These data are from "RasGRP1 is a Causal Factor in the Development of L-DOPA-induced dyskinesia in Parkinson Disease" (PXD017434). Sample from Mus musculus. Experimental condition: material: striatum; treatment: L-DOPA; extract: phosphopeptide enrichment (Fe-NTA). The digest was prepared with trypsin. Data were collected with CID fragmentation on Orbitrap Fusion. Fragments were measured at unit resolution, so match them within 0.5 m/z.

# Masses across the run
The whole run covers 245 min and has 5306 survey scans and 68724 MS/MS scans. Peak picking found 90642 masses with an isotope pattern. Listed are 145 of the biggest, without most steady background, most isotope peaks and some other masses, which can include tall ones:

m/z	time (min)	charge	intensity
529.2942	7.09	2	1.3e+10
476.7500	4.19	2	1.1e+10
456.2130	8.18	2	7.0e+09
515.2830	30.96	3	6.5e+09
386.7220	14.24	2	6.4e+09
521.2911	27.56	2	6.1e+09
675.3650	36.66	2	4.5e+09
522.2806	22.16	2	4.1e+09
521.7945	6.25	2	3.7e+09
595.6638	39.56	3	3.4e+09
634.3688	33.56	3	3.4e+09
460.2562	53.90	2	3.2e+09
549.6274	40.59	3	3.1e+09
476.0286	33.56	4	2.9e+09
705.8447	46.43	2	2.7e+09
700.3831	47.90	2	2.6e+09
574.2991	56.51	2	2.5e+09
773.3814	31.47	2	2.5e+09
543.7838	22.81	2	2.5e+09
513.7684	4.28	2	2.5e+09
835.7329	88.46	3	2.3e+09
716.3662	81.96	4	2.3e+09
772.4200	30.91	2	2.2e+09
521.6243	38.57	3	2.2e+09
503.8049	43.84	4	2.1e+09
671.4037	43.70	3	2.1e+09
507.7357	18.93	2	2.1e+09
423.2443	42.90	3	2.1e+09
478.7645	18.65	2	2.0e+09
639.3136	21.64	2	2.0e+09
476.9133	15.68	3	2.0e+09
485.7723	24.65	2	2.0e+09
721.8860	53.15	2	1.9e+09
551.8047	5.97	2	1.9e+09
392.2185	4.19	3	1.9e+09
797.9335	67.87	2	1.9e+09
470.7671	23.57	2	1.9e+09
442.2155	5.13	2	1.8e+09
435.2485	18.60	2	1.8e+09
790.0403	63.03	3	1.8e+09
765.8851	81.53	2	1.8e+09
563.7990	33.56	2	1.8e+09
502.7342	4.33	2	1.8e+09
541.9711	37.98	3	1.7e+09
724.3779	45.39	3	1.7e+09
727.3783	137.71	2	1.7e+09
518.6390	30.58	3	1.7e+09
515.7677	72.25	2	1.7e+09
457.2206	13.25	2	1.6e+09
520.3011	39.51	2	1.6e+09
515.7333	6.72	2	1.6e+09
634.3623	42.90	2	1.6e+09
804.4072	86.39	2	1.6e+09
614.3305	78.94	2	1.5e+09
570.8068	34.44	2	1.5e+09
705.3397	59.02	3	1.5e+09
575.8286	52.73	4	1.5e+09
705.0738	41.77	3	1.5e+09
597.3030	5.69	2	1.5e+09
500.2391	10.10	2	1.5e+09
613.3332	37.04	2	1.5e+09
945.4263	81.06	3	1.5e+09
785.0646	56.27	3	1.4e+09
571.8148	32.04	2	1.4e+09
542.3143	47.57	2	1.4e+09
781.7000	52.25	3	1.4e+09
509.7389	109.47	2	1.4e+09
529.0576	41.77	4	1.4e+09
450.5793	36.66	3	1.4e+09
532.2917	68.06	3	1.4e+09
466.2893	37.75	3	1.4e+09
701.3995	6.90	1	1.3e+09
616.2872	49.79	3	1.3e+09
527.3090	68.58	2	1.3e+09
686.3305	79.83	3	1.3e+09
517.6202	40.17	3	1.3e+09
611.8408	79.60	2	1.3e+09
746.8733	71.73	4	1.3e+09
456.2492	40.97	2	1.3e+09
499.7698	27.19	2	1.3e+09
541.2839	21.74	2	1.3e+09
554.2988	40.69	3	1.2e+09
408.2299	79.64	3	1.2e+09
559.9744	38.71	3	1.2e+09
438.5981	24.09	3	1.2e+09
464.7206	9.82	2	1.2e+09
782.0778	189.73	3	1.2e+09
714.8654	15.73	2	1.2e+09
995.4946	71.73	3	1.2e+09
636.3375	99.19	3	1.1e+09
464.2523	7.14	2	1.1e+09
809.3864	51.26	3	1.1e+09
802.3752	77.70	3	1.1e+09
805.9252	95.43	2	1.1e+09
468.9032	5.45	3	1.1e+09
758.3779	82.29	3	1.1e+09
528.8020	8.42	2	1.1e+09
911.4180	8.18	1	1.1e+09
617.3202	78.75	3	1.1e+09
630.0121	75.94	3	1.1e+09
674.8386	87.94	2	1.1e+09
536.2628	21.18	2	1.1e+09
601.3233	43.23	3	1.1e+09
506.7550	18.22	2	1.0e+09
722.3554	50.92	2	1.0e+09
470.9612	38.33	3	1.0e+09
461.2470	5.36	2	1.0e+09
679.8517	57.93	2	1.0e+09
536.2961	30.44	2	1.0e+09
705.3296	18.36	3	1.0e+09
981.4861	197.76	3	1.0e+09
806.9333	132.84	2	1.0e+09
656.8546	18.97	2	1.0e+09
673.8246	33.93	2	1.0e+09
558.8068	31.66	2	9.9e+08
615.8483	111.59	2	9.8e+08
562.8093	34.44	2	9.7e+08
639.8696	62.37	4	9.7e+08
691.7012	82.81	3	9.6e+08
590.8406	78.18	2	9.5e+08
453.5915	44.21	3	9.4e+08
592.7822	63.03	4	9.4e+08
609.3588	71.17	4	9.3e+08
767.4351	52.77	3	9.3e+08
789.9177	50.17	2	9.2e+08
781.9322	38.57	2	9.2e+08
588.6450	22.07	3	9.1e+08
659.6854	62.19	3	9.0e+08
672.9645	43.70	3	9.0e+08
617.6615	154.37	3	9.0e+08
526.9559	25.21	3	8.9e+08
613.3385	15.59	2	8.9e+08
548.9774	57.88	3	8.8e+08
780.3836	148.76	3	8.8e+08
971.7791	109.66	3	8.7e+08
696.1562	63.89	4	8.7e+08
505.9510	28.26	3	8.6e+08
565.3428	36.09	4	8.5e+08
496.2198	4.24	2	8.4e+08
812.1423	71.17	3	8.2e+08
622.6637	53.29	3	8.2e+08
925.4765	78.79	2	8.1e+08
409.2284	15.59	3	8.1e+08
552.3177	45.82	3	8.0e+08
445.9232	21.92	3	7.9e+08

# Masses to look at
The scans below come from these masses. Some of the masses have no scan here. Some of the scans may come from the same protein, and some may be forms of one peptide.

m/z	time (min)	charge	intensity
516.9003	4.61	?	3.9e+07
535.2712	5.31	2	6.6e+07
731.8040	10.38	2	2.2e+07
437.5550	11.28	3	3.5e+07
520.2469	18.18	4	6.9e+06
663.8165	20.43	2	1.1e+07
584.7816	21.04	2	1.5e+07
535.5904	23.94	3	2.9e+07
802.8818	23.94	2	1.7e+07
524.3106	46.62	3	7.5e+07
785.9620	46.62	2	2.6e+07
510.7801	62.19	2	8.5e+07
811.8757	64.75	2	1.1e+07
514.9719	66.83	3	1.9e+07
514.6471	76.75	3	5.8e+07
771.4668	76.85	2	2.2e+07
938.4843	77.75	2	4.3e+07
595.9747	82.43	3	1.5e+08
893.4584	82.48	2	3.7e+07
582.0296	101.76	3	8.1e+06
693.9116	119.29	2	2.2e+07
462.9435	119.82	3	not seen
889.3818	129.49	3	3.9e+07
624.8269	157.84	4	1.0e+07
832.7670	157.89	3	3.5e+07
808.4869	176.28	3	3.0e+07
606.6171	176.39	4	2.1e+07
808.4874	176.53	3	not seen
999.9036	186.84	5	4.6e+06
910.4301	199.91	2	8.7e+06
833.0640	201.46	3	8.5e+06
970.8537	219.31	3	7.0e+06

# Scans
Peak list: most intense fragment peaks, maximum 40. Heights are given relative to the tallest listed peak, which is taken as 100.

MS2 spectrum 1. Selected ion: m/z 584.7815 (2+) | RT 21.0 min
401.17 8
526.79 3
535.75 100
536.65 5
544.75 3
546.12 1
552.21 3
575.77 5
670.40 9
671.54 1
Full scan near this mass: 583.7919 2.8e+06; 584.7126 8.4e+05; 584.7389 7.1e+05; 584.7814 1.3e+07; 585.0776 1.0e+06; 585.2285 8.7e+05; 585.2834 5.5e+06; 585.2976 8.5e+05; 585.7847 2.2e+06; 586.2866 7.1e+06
Ranking:
1. (tmt)-AVSGGS(ph)PER, 0.80
2. (tmt)-AVS(ph)GGSPER, 0.05
Peak labels (best match): 401.17 (y3), 670.40 (b6-H3PO4), 535.75 (parent-H3PO4 2+), 575.77 (parent-H2O 2+)

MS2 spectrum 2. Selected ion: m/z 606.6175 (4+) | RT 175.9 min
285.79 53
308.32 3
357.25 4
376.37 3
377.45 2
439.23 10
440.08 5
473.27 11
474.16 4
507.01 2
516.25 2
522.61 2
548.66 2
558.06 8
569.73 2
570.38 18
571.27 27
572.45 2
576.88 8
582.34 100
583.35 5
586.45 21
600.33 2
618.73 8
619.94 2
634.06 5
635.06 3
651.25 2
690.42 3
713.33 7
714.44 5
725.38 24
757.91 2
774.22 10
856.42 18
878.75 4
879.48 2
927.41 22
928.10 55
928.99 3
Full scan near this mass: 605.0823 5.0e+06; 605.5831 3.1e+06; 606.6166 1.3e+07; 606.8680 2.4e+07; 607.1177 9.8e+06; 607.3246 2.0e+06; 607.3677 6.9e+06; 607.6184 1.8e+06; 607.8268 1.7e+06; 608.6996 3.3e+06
Ranking:
1. (tmt)-LPC(cam)LPVK(tmt)LS(ph)PPLPPK(tmt), 0.99
Peak labels: 376.37 (y1), 473.27 (y2), 570.38 (y3), 285.79 (y3 2+), 439.23 (y6 2+), 856.42 (y11 2+), 571.27 (y11 3+), 600.33 (b3), 713.33 (b4), 634.06 (b7 2+), 690.42 (b8 2+), 774.22 (b9 2+), 725.38 (b9-H3PO4 2+), 878.75 (b12-H3PO4 2+), 927.41 (b12 2+ or b13-H3PO4 2+), 582.34 (parent-H3PO4 4+), 474.16 (y2 M+1)

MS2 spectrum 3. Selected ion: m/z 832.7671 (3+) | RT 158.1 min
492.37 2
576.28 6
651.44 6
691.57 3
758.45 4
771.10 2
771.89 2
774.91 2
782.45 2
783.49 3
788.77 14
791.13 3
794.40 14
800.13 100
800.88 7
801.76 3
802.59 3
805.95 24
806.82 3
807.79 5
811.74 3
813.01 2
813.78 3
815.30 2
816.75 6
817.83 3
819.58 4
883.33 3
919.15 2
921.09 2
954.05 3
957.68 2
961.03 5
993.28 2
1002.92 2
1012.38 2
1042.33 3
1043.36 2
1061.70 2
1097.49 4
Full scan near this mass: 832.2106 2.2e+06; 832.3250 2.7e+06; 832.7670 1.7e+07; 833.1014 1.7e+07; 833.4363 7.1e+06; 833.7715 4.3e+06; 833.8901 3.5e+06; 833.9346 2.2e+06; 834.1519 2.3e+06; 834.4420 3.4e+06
Ranking:
1. (tmt)-FDLYDVDSK(tmt)S(ph)PDLSK(tmt), 0.90
2. (tmt)-FDLYDVDS(ph)K(tmt)SPDLSK(tmt), 0.05
Peak labels (best match): 576.28 (y3), 788.77 (y5), 1002.92 (y13 2+), 883.33 (b5), 1097.49 (b7), 961.03 (b12 2+), 651.44 (y8-H3PO4 2+), 954.05 (y13-H3PO4 2+), 805.95 (b10-H3PO4 2+), 800.13 (parent-H3PO4 3+)

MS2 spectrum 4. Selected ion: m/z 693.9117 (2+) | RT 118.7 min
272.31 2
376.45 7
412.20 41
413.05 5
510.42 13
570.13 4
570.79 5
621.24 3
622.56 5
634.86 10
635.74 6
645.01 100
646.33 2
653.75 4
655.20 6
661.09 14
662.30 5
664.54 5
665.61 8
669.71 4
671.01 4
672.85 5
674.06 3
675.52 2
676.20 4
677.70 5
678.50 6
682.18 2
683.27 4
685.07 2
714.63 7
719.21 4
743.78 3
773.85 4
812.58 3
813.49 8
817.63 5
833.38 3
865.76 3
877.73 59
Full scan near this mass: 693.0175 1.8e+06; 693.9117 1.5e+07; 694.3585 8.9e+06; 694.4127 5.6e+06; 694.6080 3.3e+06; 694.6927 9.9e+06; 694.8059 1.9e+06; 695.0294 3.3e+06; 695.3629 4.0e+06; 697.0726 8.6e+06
Ranking:
1. (tmt)-LS(ph)PPLPPK(tmt), 0.85
Peak labels: 376.45 (y1), 877.73 (y6), 510.42 (b2), 817.63 (b5), 665.61 (y4-H2O), 645.01 (parent-H3PO4 2+), 685.07 (parent-H2O 2+)

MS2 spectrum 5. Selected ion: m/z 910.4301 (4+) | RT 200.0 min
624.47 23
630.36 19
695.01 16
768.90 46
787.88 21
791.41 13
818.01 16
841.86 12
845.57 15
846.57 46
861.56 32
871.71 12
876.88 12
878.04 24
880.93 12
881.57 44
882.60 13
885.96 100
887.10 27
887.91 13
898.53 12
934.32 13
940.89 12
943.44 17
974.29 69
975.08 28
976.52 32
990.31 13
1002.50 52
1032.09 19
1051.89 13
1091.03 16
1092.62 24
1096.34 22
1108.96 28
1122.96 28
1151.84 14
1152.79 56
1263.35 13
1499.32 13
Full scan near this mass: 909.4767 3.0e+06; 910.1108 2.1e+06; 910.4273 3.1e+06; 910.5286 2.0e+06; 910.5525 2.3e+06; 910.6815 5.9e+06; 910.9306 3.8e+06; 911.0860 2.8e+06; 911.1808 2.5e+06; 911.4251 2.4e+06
Ranking:
1. (tmt)-LLEQAHAPWLWDAWGPDSPSDSSAS(ph)PSPAPR isolated at M+1, 0.65
2. (tmt)-LLEQAHAPWLWDAWGPDSPSDSSASPS(ph)PAPR isolated at M+1, 0.15
Peak labels (best match): 624.47 (y6), 791.41 (y7), 818.01 (y16 2+), 846.57 (y17 2+), 695.01 (b10 2+), 787.88 (b11 2+), 845.57 (b12 2+), 880.93 (b13 2+), 974.29 (b14 2+), 1002.50 (b15 2+), 1108.96 (b17 2+), 768.90 (y16-H3PO4 2+ or y15 2+), 885.96 (parent-H3PO4 4+)

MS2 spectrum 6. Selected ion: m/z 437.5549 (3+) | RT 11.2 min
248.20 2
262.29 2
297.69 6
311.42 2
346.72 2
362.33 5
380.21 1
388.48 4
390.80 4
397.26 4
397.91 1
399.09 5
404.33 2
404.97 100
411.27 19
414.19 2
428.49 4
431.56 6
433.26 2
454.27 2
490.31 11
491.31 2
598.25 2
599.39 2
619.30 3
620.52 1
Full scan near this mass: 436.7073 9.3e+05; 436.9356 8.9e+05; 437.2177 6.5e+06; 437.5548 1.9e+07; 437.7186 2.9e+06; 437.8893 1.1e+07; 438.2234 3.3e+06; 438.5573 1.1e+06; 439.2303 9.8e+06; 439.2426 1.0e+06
Ranking:
1. (tmt)-SHS(ph)AEGGK(tmt), 0.75
2. (tmt)-S(ph)HSAEGGK(tmt), 0.25
Peak labels (best match): 490.31 (y3), 619.30 (y4), 411.27 (b5 2+), 262.29 (b3-H3PO4 2+), 297.69 (b4-H3PO4 2+), 362.33 (b5-H3PO4 2+), 390.80 (b6-H3PO4 2+), 404.97 (parent-H3PO4 3+), 491.31 (y3 M+1)

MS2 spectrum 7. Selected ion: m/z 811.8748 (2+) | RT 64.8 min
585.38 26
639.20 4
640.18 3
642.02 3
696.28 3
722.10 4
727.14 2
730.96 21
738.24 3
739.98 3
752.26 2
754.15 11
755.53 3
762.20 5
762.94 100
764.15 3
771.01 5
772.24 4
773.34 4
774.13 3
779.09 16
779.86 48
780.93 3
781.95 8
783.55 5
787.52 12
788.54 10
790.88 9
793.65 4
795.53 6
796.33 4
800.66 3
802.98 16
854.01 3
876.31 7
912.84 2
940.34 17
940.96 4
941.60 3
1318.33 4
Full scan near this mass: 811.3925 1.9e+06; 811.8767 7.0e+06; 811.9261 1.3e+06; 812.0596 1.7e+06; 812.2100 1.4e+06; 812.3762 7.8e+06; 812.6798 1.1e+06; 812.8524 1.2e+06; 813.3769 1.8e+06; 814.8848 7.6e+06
Ranking:
1. (tmt)-QTGS(ph)PGM(ox)IYSTR, 0.80
2. (tmt)-QT(ph)GSPGM(ox)IYSTR, 0.05
Peak labels (best match): 639.20 (y5), 940.34 (y8), 779.86 (b5), 585.38 (b4-H3PO4), 762.20 (b5-H2O), 752.26 (a5), 762.94 (parent-H3PO4 2+), 802.98 (parent-H2O 2+), 780.93 (b5 M+1)

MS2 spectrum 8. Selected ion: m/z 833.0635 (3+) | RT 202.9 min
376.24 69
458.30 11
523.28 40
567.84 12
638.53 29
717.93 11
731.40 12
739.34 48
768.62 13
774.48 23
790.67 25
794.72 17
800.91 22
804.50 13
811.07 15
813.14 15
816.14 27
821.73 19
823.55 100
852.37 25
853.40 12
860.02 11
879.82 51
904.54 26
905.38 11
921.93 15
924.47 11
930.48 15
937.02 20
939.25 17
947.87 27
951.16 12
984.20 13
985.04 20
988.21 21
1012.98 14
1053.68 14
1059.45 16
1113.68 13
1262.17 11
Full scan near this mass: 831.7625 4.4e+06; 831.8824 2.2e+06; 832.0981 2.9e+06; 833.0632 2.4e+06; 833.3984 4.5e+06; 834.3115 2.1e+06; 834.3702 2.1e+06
Ranking:
1. (tmt)-EVSADVS(ph)EEENFLTDFK(tmt), 0.80
2. (tmt)-EVS(ph)ADVSEEENFLTDFK(tmt), 0.20
Peak labels (best match): 376.24 (y1), 523.28 (y2), 739.34 (y4), 852.37 (y5), 1113.68 (y7), 458.30 (b2), 731.40 (b5), 823.55 (b12 2+), 879.82 (b13 2+), 930.48 (b14 2+), 988.21 (b15 2+), 774.48 (b12-H3PO4 2+), 853.40 (y5 M+1)

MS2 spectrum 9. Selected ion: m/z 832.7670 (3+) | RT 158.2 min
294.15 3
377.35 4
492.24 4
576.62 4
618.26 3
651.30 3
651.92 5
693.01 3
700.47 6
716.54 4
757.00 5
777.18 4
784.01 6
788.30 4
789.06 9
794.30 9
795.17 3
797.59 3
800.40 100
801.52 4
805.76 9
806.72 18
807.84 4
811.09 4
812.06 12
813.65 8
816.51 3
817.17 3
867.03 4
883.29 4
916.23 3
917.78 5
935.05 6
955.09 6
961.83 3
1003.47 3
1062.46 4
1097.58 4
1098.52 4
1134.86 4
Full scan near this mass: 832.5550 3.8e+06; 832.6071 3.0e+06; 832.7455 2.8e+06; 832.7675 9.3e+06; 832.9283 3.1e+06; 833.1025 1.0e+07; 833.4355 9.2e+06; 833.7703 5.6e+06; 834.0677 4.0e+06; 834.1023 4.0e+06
Ranking:
1. (tmt)-FDLYDVDSK(tmt)S(ph)PDLSK(tmt), 0.85
2. (tmt)-FDLYDVDS(ph)K(tmt)SPDLSK(tmt), 0.10
Peak labels (best match): 700.47 (y8 2+), 377.35 (b1), 492.24 (b2), 883.29 (b5), 1097.58 (b7), 651.30 (y8-H3PO4 2+), 805.76 (b10-H3PO4 2+), 800.40 (parent-H3PO4 3+)

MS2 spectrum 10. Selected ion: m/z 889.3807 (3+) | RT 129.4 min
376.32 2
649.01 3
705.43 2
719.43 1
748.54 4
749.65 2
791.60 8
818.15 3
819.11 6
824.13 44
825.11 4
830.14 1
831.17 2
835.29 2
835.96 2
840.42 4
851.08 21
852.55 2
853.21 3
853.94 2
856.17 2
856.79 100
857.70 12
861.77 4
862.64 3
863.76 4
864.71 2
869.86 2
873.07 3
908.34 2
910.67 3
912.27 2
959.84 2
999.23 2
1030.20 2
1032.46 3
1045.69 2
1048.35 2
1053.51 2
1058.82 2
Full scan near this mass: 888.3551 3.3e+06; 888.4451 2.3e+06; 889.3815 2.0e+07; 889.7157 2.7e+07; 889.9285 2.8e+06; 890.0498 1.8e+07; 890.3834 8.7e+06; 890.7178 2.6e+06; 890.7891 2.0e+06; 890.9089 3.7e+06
Ranking:
1. (tmt)-DETFGEYRS(ph)LES(ph)DNEEK(tmt), 0.75
2. (tmt)-DET(ph)FGEYRSLES(ph)DNEEK(tmt), 0.20
Peak labels (best match): 748.54 (y4), 908.34 (b6), 819.11 (b11 2+), 831.17 (y11-H3PO4 2+), 705.43 (b10-H3PO4 2+), 1032.46 (b15-H3PO4 2+), 856.79 (parent-H3PO4 3+), 749.65 (y4 M+1)

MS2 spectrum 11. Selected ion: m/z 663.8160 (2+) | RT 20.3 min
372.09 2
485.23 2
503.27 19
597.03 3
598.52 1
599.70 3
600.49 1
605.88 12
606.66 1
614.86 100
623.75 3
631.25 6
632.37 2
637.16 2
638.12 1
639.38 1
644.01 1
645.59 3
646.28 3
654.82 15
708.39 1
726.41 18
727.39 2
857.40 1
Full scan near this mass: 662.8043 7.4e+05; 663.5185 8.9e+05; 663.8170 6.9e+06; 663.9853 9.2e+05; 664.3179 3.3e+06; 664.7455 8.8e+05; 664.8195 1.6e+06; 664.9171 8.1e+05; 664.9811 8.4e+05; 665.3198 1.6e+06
Ranking:
1. (tmt)-AAPTSS(ph)PGSSR, 0.40
2. (tmt)-AAPTS(ph)SPGSSR, 0.10
3. (tmt)-AAPT(ph)SSPGSSR, 0.05
Peak labels (best match): 503.27 (y5), 857.40 (y9-H3PO4), 726.41 (b6-H3PO4), 614.86 (parent-H3PO4 2+), 654.82 (parent-H2O 2+), 727.39 (b6-H3PO4 M+1)

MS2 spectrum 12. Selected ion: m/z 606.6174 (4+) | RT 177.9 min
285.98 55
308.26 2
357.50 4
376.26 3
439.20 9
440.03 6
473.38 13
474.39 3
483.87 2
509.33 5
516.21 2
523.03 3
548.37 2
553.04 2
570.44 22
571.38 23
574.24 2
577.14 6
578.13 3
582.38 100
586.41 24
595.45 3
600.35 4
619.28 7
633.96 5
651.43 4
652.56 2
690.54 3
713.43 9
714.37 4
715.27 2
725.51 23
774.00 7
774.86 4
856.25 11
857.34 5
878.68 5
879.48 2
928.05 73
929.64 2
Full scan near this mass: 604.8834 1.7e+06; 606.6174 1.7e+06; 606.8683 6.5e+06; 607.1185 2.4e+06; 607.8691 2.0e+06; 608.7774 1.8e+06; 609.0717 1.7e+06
The same precursor as scan 2, but 2 min later. Shared peaks include scan 2's b7 2+, b8 2+, y1, y2, y3, y3 2+, y6 2+ and y11 2+.
Ranking:
1. (tmt)-LPC(cam)LPVK(tmt)LS(ph)PPLPPK(tmt), 0.99
Peak labels: 376.26 (y1), 473.38 (y2), 570.44 (y3), 285.98 (y3 2+), 439.20 (y6 2+), 523.03 (y7 2+), 856.25 (y11 2+), 600.35 (b3), 713.43 (b4), 633.96 (b7 2+), 690.54 (b8 2+), 878.68 (b12-H3PO4 2+), 582.38 (parent-H3PO4 4+), 474.39 (y2 M+1), 714.37 (b4 M+1)

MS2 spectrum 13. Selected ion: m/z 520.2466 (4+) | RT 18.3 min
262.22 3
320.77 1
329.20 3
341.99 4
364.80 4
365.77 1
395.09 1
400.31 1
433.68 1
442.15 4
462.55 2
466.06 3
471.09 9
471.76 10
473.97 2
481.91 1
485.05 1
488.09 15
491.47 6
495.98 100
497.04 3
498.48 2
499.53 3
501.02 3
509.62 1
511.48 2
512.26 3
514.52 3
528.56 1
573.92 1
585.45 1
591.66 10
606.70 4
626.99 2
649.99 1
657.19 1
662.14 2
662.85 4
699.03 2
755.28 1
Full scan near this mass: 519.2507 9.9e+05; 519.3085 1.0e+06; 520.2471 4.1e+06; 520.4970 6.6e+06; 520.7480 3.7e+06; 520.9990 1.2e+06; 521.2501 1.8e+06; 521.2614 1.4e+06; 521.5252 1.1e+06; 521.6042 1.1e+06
Ranking:
1. (tmt)-AAS(ph)SEAAPHHQPPPESR, 0.55
2. (tmt)-AASS(ph)EAAPHHQPPPESR, 0.40
Peak labels (best match): 262.22 (y2), 488.09 (y4), 591.66 (y10 2+), 471.09 (y4-NH3), 495.98 (parent-H3PO4 4+)

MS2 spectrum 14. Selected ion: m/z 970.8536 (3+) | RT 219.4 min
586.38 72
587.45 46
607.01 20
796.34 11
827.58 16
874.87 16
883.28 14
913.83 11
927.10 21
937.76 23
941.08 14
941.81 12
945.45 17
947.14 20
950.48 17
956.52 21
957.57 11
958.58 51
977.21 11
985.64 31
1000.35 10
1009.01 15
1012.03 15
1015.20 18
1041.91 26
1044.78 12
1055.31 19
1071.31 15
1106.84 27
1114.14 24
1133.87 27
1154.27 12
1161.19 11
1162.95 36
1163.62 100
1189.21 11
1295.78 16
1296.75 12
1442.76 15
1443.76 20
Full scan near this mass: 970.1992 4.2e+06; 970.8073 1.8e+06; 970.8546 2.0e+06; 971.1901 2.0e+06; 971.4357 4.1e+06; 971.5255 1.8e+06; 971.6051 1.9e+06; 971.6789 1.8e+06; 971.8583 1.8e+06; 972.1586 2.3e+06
Ranking:
1. (tmt)-VIST(ph)PPT(ph)PIFPISDDIGAIPIK(tmt) isolated at M+1, 0.40
2. (tmt)-VIS(ph)T(ph)PPTPIFPISDDIGAIPIK(tmt) isolated at M+1, 0.30
3. (tmt)-VIS(ph)TPPT(ph)PIFPISDDIGAIPIK(tmt) isolated at M+1, 0.15
Peak labels (best match): 586.38 (y3), 827.58 (y6), 1295.78 (b9), 1442.76 (b10), 985.64 (b15 2+), 1041.91 (b16 2+), 1162.95 (b19 2+), 1296.75 (b9 M+1)

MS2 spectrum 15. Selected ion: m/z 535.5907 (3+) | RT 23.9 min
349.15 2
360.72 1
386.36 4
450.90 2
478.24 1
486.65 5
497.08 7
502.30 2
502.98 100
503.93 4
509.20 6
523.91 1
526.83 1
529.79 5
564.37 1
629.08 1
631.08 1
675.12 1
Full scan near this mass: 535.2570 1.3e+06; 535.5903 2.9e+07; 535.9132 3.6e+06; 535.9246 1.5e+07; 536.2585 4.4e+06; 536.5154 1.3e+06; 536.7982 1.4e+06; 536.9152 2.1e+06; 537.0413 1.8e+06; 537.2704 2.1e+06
Ranking:
1. (tmt)-DK(tmt)S(ph)EEESSR, 0.98
Peak labels: 386.36 (b3-H3PO4 2+), 502.98 (parent-H3PO4 3+), 529.79 (parent-H2O 3+)

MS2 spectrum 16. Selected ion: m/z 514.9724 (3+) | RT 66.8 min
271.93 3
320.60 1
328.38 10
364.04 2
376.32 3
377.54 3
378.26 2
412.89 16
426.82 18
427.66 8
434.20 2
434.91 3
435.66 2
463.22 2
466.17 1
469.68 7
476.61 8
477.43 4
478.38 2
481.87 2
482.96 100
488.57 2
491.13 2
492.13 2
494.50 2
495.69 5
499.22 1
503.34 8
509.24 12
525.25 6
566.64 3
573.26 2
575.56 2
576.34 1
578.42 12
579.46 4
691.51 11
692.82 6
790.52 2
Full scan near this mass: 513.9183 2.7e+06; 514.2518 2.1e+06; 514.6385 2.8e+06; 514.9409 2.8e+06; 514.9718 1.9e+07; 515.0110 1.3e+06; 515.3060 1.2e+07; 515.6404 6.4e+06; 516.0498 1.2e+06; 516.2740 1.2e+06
Ranking:
1. (tmt)-RSS(ph)LVITTK(tmt), 0.50
2. (tmt)-RS(ph)SLVITTK(tmt), 0.50
Peak labels (best match): 376.32 (y1), 578.42 (y3), 691.51 (y4), 790.52 (y5), 426.82 (b5 2+), 271.93 (b3-H3PO4 2+), 328.38 (b4-H3PO4 2+), 509.24 (parent-H2O 3+)

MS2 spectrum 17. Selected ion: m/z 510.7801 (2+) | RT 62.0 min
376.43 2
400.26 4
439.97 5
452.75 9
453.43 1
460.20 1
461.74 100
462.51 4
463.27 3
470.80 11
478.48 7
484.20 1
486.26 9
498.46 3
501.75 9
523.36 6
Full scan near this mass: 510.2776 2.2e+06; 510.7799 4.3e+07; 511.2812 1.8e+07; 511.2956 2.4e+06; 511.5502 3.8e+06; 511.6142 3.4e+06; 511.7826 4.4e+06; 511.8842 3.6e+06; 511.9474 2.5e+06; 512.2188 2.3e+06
Ranking: no peptide assigned

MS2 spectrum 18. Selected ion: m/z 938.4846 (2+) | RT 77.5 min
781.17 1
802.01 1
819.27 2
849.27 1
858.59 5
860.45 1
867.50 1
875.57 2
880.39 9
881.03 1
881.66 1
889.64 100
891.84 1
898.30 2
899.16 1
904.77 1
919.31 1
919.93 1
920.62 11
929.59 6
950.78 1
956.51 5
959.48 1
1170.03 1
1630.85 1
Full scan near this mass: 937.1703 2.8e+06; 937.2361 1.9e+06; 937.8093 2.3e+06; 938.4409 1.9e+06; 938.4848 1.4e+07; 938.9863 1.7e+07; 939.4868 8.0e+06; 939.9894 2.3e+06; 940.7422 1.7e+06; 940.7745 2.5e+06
Ranking:
1. (tmt)-SK(tmt)S(ph)DTPYLAEAR, 0.50
2. (tmt)-S(ph)K(tmt)SDTPYLAEAR, 0.40
Peak labels (best match): 920.62 (y8), 956.51 (b4), 1630.85 (b10), 858.59 (b4-H3PO4), 959.48 (b5-H3PO4), 889.64 (parent-H3PO4 2+), 929.59 (parent-H2O 2+)

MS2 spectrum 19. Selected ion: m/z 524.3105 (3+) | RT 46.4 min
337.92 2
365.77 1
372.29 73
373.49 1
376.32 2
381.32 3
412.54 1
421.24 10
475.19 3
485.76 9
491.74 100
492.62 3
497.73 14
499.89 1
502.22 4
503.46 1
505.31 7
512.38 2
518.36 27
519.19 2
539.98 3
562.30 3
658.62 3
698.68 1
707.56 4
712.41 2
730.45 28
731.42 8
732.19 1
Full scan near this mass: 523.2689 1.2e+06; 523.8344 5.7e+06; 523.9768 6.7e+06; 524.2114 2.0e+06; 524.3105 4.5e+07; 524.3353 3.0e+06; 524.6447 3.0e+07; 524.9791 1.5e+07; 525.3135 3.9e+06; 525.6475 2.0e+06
Ranking:
1. (tmt)-SK(tmt)S(ph)PASVK(tmt), 0.95
Peak labels: 475.19 (y2), 562.30 (y3), 730.45 (y5), 337.92 (b2 2+), 505.31 (b5 2+), 372.29 (b3-H3PO4 2+), 421.24 (b3 2+ or b4-H3PO4 2+), 491.74 (parent-H3PO4 3+), 518.36 (parent-H2O 3+), 731.42 (y5 M+1)

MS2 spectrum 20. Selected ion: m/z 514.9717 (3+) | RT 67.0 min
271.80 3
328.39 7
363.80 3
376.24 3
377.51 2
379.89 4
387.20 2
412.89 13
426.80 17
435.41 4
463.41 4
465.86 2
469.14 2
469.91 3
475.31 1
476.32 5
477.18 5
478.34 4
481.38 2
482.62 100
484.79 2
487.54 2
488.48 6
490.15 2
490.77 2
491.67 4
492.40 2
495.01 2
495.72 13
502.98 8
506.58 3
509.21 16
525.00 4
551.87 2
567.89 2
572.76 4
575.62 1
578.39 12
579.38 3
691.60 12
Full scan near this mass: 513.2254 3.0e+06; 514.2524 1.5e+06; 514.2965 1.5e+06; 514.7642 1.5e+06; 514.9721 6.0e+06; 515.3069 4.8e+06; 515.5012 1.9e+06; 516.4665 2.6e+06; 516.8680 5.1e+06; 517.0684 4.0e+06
Ranking:
1. (tmt)-RSS(ph)LVITTK(tmt), 0.60
2. (tmt)-RS(ph)SLVITTK(tmt), 0.40
Peak labels (best match): 376.24 (y1), 578.39 (y3), 691.60 (y4), 426.80 (b5 2+), 271.80 (b3-H3PO4 2+), 328.39 (b4-H3PO4 2+), 482.62 (parent-H3PO4 3+), 509.21 (parent-H2O 3+)

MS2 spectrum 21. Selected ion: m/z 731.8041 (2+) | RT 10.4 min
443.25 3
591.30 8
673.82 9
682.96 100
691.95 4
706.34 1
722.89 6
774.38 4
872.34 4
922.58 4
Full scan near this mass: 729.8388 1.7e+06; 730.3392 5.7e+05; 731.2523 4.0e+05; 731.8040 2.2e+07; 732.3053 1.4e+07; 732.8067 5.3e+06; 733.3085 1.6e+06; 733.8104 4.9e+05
Ranking:
1. (tmt)-SGS(ph)SEDSGGASGR, 0.40
2. (tmt)-S(ph)GSSEDSGGASGR, 0.35
3. (tmt)-SGSS(ph)EDSGGASGR, 0.10
Peak labels (best match): 591.30 (y7), 706.34 (y8), 922.58 (y10), 872.34 (b6), 443.25 (b3-H3PO4), 774.38 (b6-H3PO4), 682.96 (parent-H3PO4 2+), 722.89 (parent-H2O 2+)

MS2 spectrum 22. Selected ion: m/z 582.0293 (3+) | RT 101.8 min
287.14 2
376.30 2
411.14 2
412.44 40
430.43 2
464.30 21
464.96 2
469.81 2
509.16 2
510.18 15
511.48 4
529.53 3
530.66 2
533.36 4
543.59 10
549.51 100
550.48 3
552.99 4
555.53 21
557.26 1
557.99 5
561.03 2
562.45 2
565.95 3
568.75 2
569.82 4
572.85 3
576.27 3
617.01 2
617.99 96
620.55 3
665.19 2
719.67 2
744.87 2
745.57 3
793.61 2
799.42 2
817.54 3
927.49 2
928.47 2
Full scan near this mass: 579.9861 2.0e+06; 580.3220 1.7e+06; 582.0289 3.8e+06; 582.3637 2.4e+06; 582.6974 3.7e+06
Ranking:
1. (tmt)-LS(ph)PPLPPK(tmt)K(tmt), 0.98
Peak labels: 464.30 (y4 2+), 617.99 (y7 2+), 510.18 (b2), 817.54 (b5), 412.44 (y7 3+ or b2-H3PO4), 549.51 (parent-H3PO4 3+), 576.27 (parent-H2O 3+)

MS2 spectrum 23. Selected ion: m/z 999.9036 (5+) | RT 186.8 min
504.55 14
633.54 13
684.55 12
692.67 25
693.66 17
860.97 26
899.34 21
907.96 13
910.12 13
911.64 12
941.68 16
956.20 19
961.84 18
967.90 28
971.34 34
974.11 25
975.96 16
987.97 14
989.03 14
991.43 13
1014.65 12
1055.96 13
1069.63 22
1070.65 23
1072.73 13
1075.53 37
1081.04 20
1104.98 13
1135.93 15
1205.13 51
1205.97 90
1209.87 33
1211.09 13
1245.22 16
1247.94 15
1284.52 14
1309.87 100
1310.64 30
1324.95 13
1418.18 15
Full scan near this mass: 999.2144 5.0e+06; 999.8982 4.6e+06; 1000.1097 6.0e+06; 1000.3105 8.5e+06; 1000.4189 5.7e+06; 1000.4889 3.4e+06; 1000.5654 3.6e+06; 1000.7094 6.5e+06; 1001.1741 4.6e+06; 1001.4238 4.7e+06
Ranking: unidentified

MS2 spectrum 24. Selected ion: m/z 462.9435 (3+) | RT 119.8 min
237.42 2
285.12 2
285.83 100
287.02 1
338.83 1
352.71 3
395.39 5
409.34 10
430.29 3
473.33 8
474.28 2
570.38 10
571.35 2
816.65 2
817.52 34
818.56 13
Relative to scan 12, this peptide measures about 1036.63 Da lighter. The peaks in common include scan 12's y2, y3 and y3 2+.
Ranking:
1. (tmt)-LS(ph)PPLPPK(tmt), 0.90
Peak labels: 473.33 (y2), 570.38 (y3), 285.83 (y3 2+), 352.71 (b4 2+), 817.52 (b5), 409.34 (b5 2+), 816.65 (b6-H3PO4), 474.28 (y2 M+1), 571.35 (y3 M+1), 818.56 (b5 M+1)

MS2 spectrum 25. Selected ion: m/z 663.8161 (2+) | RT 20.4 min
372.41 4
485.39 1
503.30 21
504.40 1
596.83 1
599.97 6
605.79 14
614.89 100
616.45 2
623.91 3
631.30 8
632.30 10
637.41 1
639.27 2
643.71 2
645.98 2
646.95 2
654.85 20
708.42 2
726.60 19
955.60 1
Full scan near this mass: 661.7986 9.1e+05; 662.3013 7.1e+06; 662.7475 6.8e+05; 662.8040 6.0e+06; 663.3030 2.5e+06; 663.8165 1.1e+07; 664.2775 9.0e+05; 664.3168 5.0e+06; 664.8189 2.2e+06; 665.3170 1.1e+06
Ranking:
1. (tmt)-AAPTSS(ph)PGSSR, 0.45
2. (tmt)-AAPTS(ph)SPGSSR, 0.10
Peak labels (best match): 503.30 (y5), 372.41 (b2), 639.27 (b5-H2O), 726.60 (b6-H3PO4), 614.89 (parent-H3PO4 2+), 654.85 (parent-H2O 2+), 504.40 (y5 M+1)

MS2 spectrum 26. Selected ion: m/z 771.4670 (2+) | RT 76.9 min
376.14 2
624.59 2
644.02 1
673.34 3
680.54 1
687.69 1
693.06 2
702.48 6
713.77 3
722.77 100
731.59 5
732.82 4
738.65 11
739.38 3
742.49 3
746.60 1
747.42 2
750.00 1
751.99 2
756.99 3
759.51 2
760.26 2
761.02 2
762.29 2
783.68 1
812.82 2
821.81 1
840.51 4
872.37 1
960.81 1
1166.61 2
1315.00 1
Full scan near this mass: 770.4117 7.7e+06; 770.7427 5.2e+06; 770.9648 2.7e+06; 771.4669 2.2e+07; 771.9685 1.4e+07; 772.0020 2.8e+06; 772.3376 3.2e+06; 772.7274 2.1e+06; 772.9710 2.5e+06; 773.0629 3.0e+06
Ranking:
1. (tmt)-K(tmt)DS(ph)LAIK(tmt), 0.90
Peak labels: 376.14 (y1), 673.34 (y4), 840.51 (y5), 702.48 (b2), 1166.61 (b6), 742.49 (y5-H3PO4), 722.77 (parent-H3PO4 2+)

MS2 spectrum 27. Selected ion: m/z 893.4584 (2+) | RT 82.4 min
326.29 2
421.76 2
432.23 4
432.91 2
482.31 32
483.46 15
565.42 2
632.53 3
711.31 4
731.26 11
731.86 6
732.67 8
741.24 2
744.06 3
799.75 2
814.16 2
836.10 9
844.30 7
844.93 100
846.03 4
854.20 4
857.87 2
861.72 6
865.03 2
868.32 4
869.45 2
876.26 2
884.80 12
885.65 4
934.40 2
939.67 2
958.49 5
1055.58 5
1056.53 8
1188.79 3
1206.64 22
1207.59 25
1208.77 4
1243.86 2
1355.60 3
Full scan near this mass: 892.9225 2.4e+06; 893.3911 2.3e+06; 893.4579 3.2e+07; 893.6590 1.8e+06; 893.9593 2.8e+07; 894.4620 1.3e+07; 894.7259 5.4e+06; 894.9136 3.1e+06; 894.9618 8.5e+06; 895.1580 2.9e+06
Ranking:
1. (tmt)-SDSLVPGTHT(ph)PPIR, 0.95
2. (tmt)-SDSLVPGT(ph)HTPPIR, 0.05
Peak labels (best match): 482.31 (y4), 958.49 (y8), 1055.58 (y9), 432.23 (b2), 632.53 (b4), 731.26 (b5), 565.42 (y5-H3PO4), 1056.53 (y10-H3PO4), 1206.64 (b10-H3PO4), 844.93 (parent-H3PO4 2+), 884.80 (parent-H2O 2+)

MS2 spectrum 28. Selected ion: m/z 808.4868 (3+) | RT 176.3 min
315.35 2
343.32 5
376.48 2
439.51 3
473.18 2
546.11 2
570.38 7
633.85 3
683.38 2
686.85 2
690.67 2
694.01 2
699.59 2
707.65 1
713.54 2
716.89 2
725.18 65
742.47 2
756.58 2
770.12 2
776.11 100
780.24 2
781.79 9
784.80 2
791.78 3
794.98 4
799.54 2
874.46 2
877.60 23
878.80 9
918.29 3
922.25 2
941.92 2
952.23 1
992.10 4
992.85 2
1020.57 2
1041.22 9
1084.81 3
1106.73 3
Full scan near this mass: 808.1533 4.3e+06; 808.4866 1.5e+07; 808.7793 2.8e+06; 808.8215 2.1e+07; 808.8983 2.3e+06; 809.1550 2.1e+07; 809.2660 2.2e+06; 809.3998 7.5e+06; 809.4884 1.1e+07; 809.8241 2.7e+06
Same neutral mass as scan 12, in a different charge state, but 2 min earlier. The peaks in common include scan 12's b7 2+, b8 2+, y3 and y6 2+.
Ranking:
1. (tmt)-LPC(cam)LPVK(tmt)LS(ph)PPLPPK(tmt), 0.99
Peak labels: 570.38 (y3), 877.60 (y6), 439.51 (y6 2+), 1041.22 (y14 2+), 343.32 (b1), 633.85 (b7 2+), 690.67 (b8 2+), 992.10 (y14-H3PO4 2+), 725.18 (b9-H3PO4 2+), 776.11 (parent-H3PO4 3+)

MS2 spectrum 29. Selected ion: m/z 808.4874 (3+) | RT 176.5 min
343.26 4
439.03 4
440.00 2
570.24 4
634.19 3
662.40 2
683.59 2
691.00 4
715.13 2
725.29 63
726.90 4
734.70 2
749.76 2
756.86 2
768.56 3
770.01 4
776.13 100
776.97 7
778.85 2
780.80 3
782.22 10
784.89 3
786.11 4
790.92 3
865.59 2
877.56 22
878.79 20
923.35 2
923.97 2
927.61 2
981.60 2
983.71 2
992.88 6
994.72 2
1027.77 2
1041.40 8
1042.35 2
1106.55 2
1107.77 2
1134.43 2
The same precursor as scan 28 and at about the same time. Recurring here: that scan's b1, b7 2+, y6 and y14 2+.
Ranking:
1. (tmt)-LPC(cam)LPVK(tmt)LS(ph)PPLPPK(tmt), 0.99
Peak labels: 683.59 (y4), 877.56 (y6), 1041.40 (y14 2+), 343.26 (b1), 634.19 (b7 2+), 725.29 (b9-H3PO4 2+), 776.13 (parent-H3PO4 3+)

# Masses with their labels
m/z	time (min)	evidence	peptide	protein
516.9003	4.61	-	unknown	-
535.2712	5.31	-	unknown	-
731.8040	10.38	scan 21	(tmt)-SGS(ph)SEDSGGASGR (site uncertain)	Speg
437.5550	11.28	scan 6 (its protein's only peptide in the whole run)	(tmt)-SHS(ph)AEGGK(tmt) (site uncertain)	Cdk11b (rests on one peptide)
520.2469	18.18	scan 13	(tmt)-AAS(ph)SEAAPHHQPPPESR (site uncertain)	Speg
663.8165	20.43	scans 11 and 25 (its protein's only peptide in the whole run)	(tmt)-AAPTSS(ph)PGSSR (only a guess)	Mlh1, if the peptide is right (rests on one peptide)
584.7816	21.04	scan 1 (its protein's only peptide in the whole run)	(tmt)-AVSGGS(ph)PER (site uncertain)	Ccdc120 (rests on one peptide)
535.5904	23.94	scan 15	(tmt)-DK(tmt)S(ph)EEESSR	Iqsec1
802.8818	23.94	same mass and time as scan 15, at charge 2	(tmt)-DK(tmt)S(ph)EEESSR	Iqsec1
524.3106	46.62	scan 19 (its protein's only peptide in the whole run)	(tmt)-SK(tmt)S(ph)PASVK(tmt)	Dclk2 (or a close relative) (rests on one peptide)
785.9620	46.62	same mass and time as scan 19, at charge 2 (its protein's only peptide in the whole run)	(tmt)-SK(tmt)S(ph)PASVK(tmt)	Dclk2 (or a close relative) (rests on one peptide)
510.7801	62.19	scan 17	unknown	-
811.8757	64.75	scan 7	(tmt)-QTGS(ph)PGM(ox)IYSTR (site uncertain)	Kcnab2
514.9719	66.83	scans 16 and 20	(tmt)-RSS(ph)LVITTK(tmt) (site uncertain)	Kcnab2 (or a close relative)
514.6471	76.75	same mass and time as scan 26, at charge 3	(tmt)-K(tmt)DS(ph)LAIK(tmt)	Phactr1
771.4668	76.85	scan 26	(tmt)-K(tmt)DS(ph)LAIK(tmt)	Phactr1
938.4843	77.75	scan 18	(tmt)-SK(tmt)S(ph)DTPYLAEAR (site uncertain)	Phactr1
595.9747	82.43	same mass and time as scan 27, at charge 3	(tmt)-SDSLVPGTHT(ph)PPIR (site uncertain)	Phactr1
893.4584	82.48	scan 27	(tmt)-SDSLVPGTHT(ph)PPIR (site uncertain)	Phactr1
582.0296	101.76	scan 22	(tmt)-LS(ph)PPLPPK(tmt)K(tmt)	Phactr1
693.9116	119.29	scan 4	(tmt)-LS(ph)PPLPPK(tmt)	Phactr1
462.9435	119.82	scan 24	(tmt)-LS(ph)PPLPPK(tmt)	Phactr1
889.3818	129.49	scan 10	(tmt)-DETFGEYRS(ph)LES(ph)DNEEK(tmt) (site uncertain)	L1cam
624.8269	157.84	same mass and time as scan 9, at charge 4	(tmt)-FDLYDVDSK(tmt)S(ph)PDLSK(tmt) (site uncertain)	Cpne5
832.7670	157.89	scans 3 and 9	(tmt)-FDLYDVDSK(tmt)S(ph)PDLSK(tmt) (site uncertain)	Cpne5
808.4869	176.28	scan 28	(tmt)-LPC(cam)LPVK(tmt)LS(ph)PPLPPK(tmt)	Phactr1
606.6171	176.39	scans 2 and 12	(tmt)-LPC(cam)LPVK(tmt)LS(ph)PPLPPK(tmt)	Phactr1
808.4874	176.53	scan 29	(tmt)-LPC(cam)LPVK(tmt)LS(ph)PPLPPK(tmt)	Phactr1
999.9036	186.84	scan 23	unknown	-
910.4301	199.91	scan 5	(tmt)-LLEQAHAPWLWDAWGPDSPSDSSAS(ph)PSPAPR isolated at M+1 (uncertain)	Ccsap, if the peptide is right
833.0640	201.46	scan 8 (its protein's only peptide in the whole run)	(tmt)-EVSADVS(ph)EEENFLTDFK(tmt) (site uncertain)	Ptprz1 (rests on one peptide)
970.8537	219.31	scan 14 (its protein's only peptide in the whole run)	(tmt)-VIST(ph)PPT(ph)PIFPISDDIGAIPIK(tmt) isolated at M+1 (site uncertain)	Ptprz1 (rests on one peptide)

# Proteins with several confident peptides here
- Scans 2, 4, 12, 18, 22, 24, 26, 27, 28 and 29: 6 peptides of Phosphatase and actin regulator 1 (Phactr1, Q2M3X8). These scans cover residues 65-76, 95-108, 229-244 and 421-427 of its 580 residues.
- Scans 7, 16 and 20: 2 peptides of Voltage-gated potassium channel subunit beta-2 (Kcnab2, P62482). These scans cover residues 17-28 and 110-118 of its 367 residues. 1 of the peptides could also come from a close relative.
- Scans 8 and 14: 2 peptides of Receptor-type tyrosine-protein phosphatase zeta (Ptprz1, B9EKR1). These scans cover residues 570-586 and 1678-1699 of its 2312 residues.
- Scans 13 and 21: 2 peptides of Striated muscle-specific serine/threonine-protein kinase (Speg, Q62407). These scans cover residues 2112-2128 and 2474-2486 of its 3262 residues.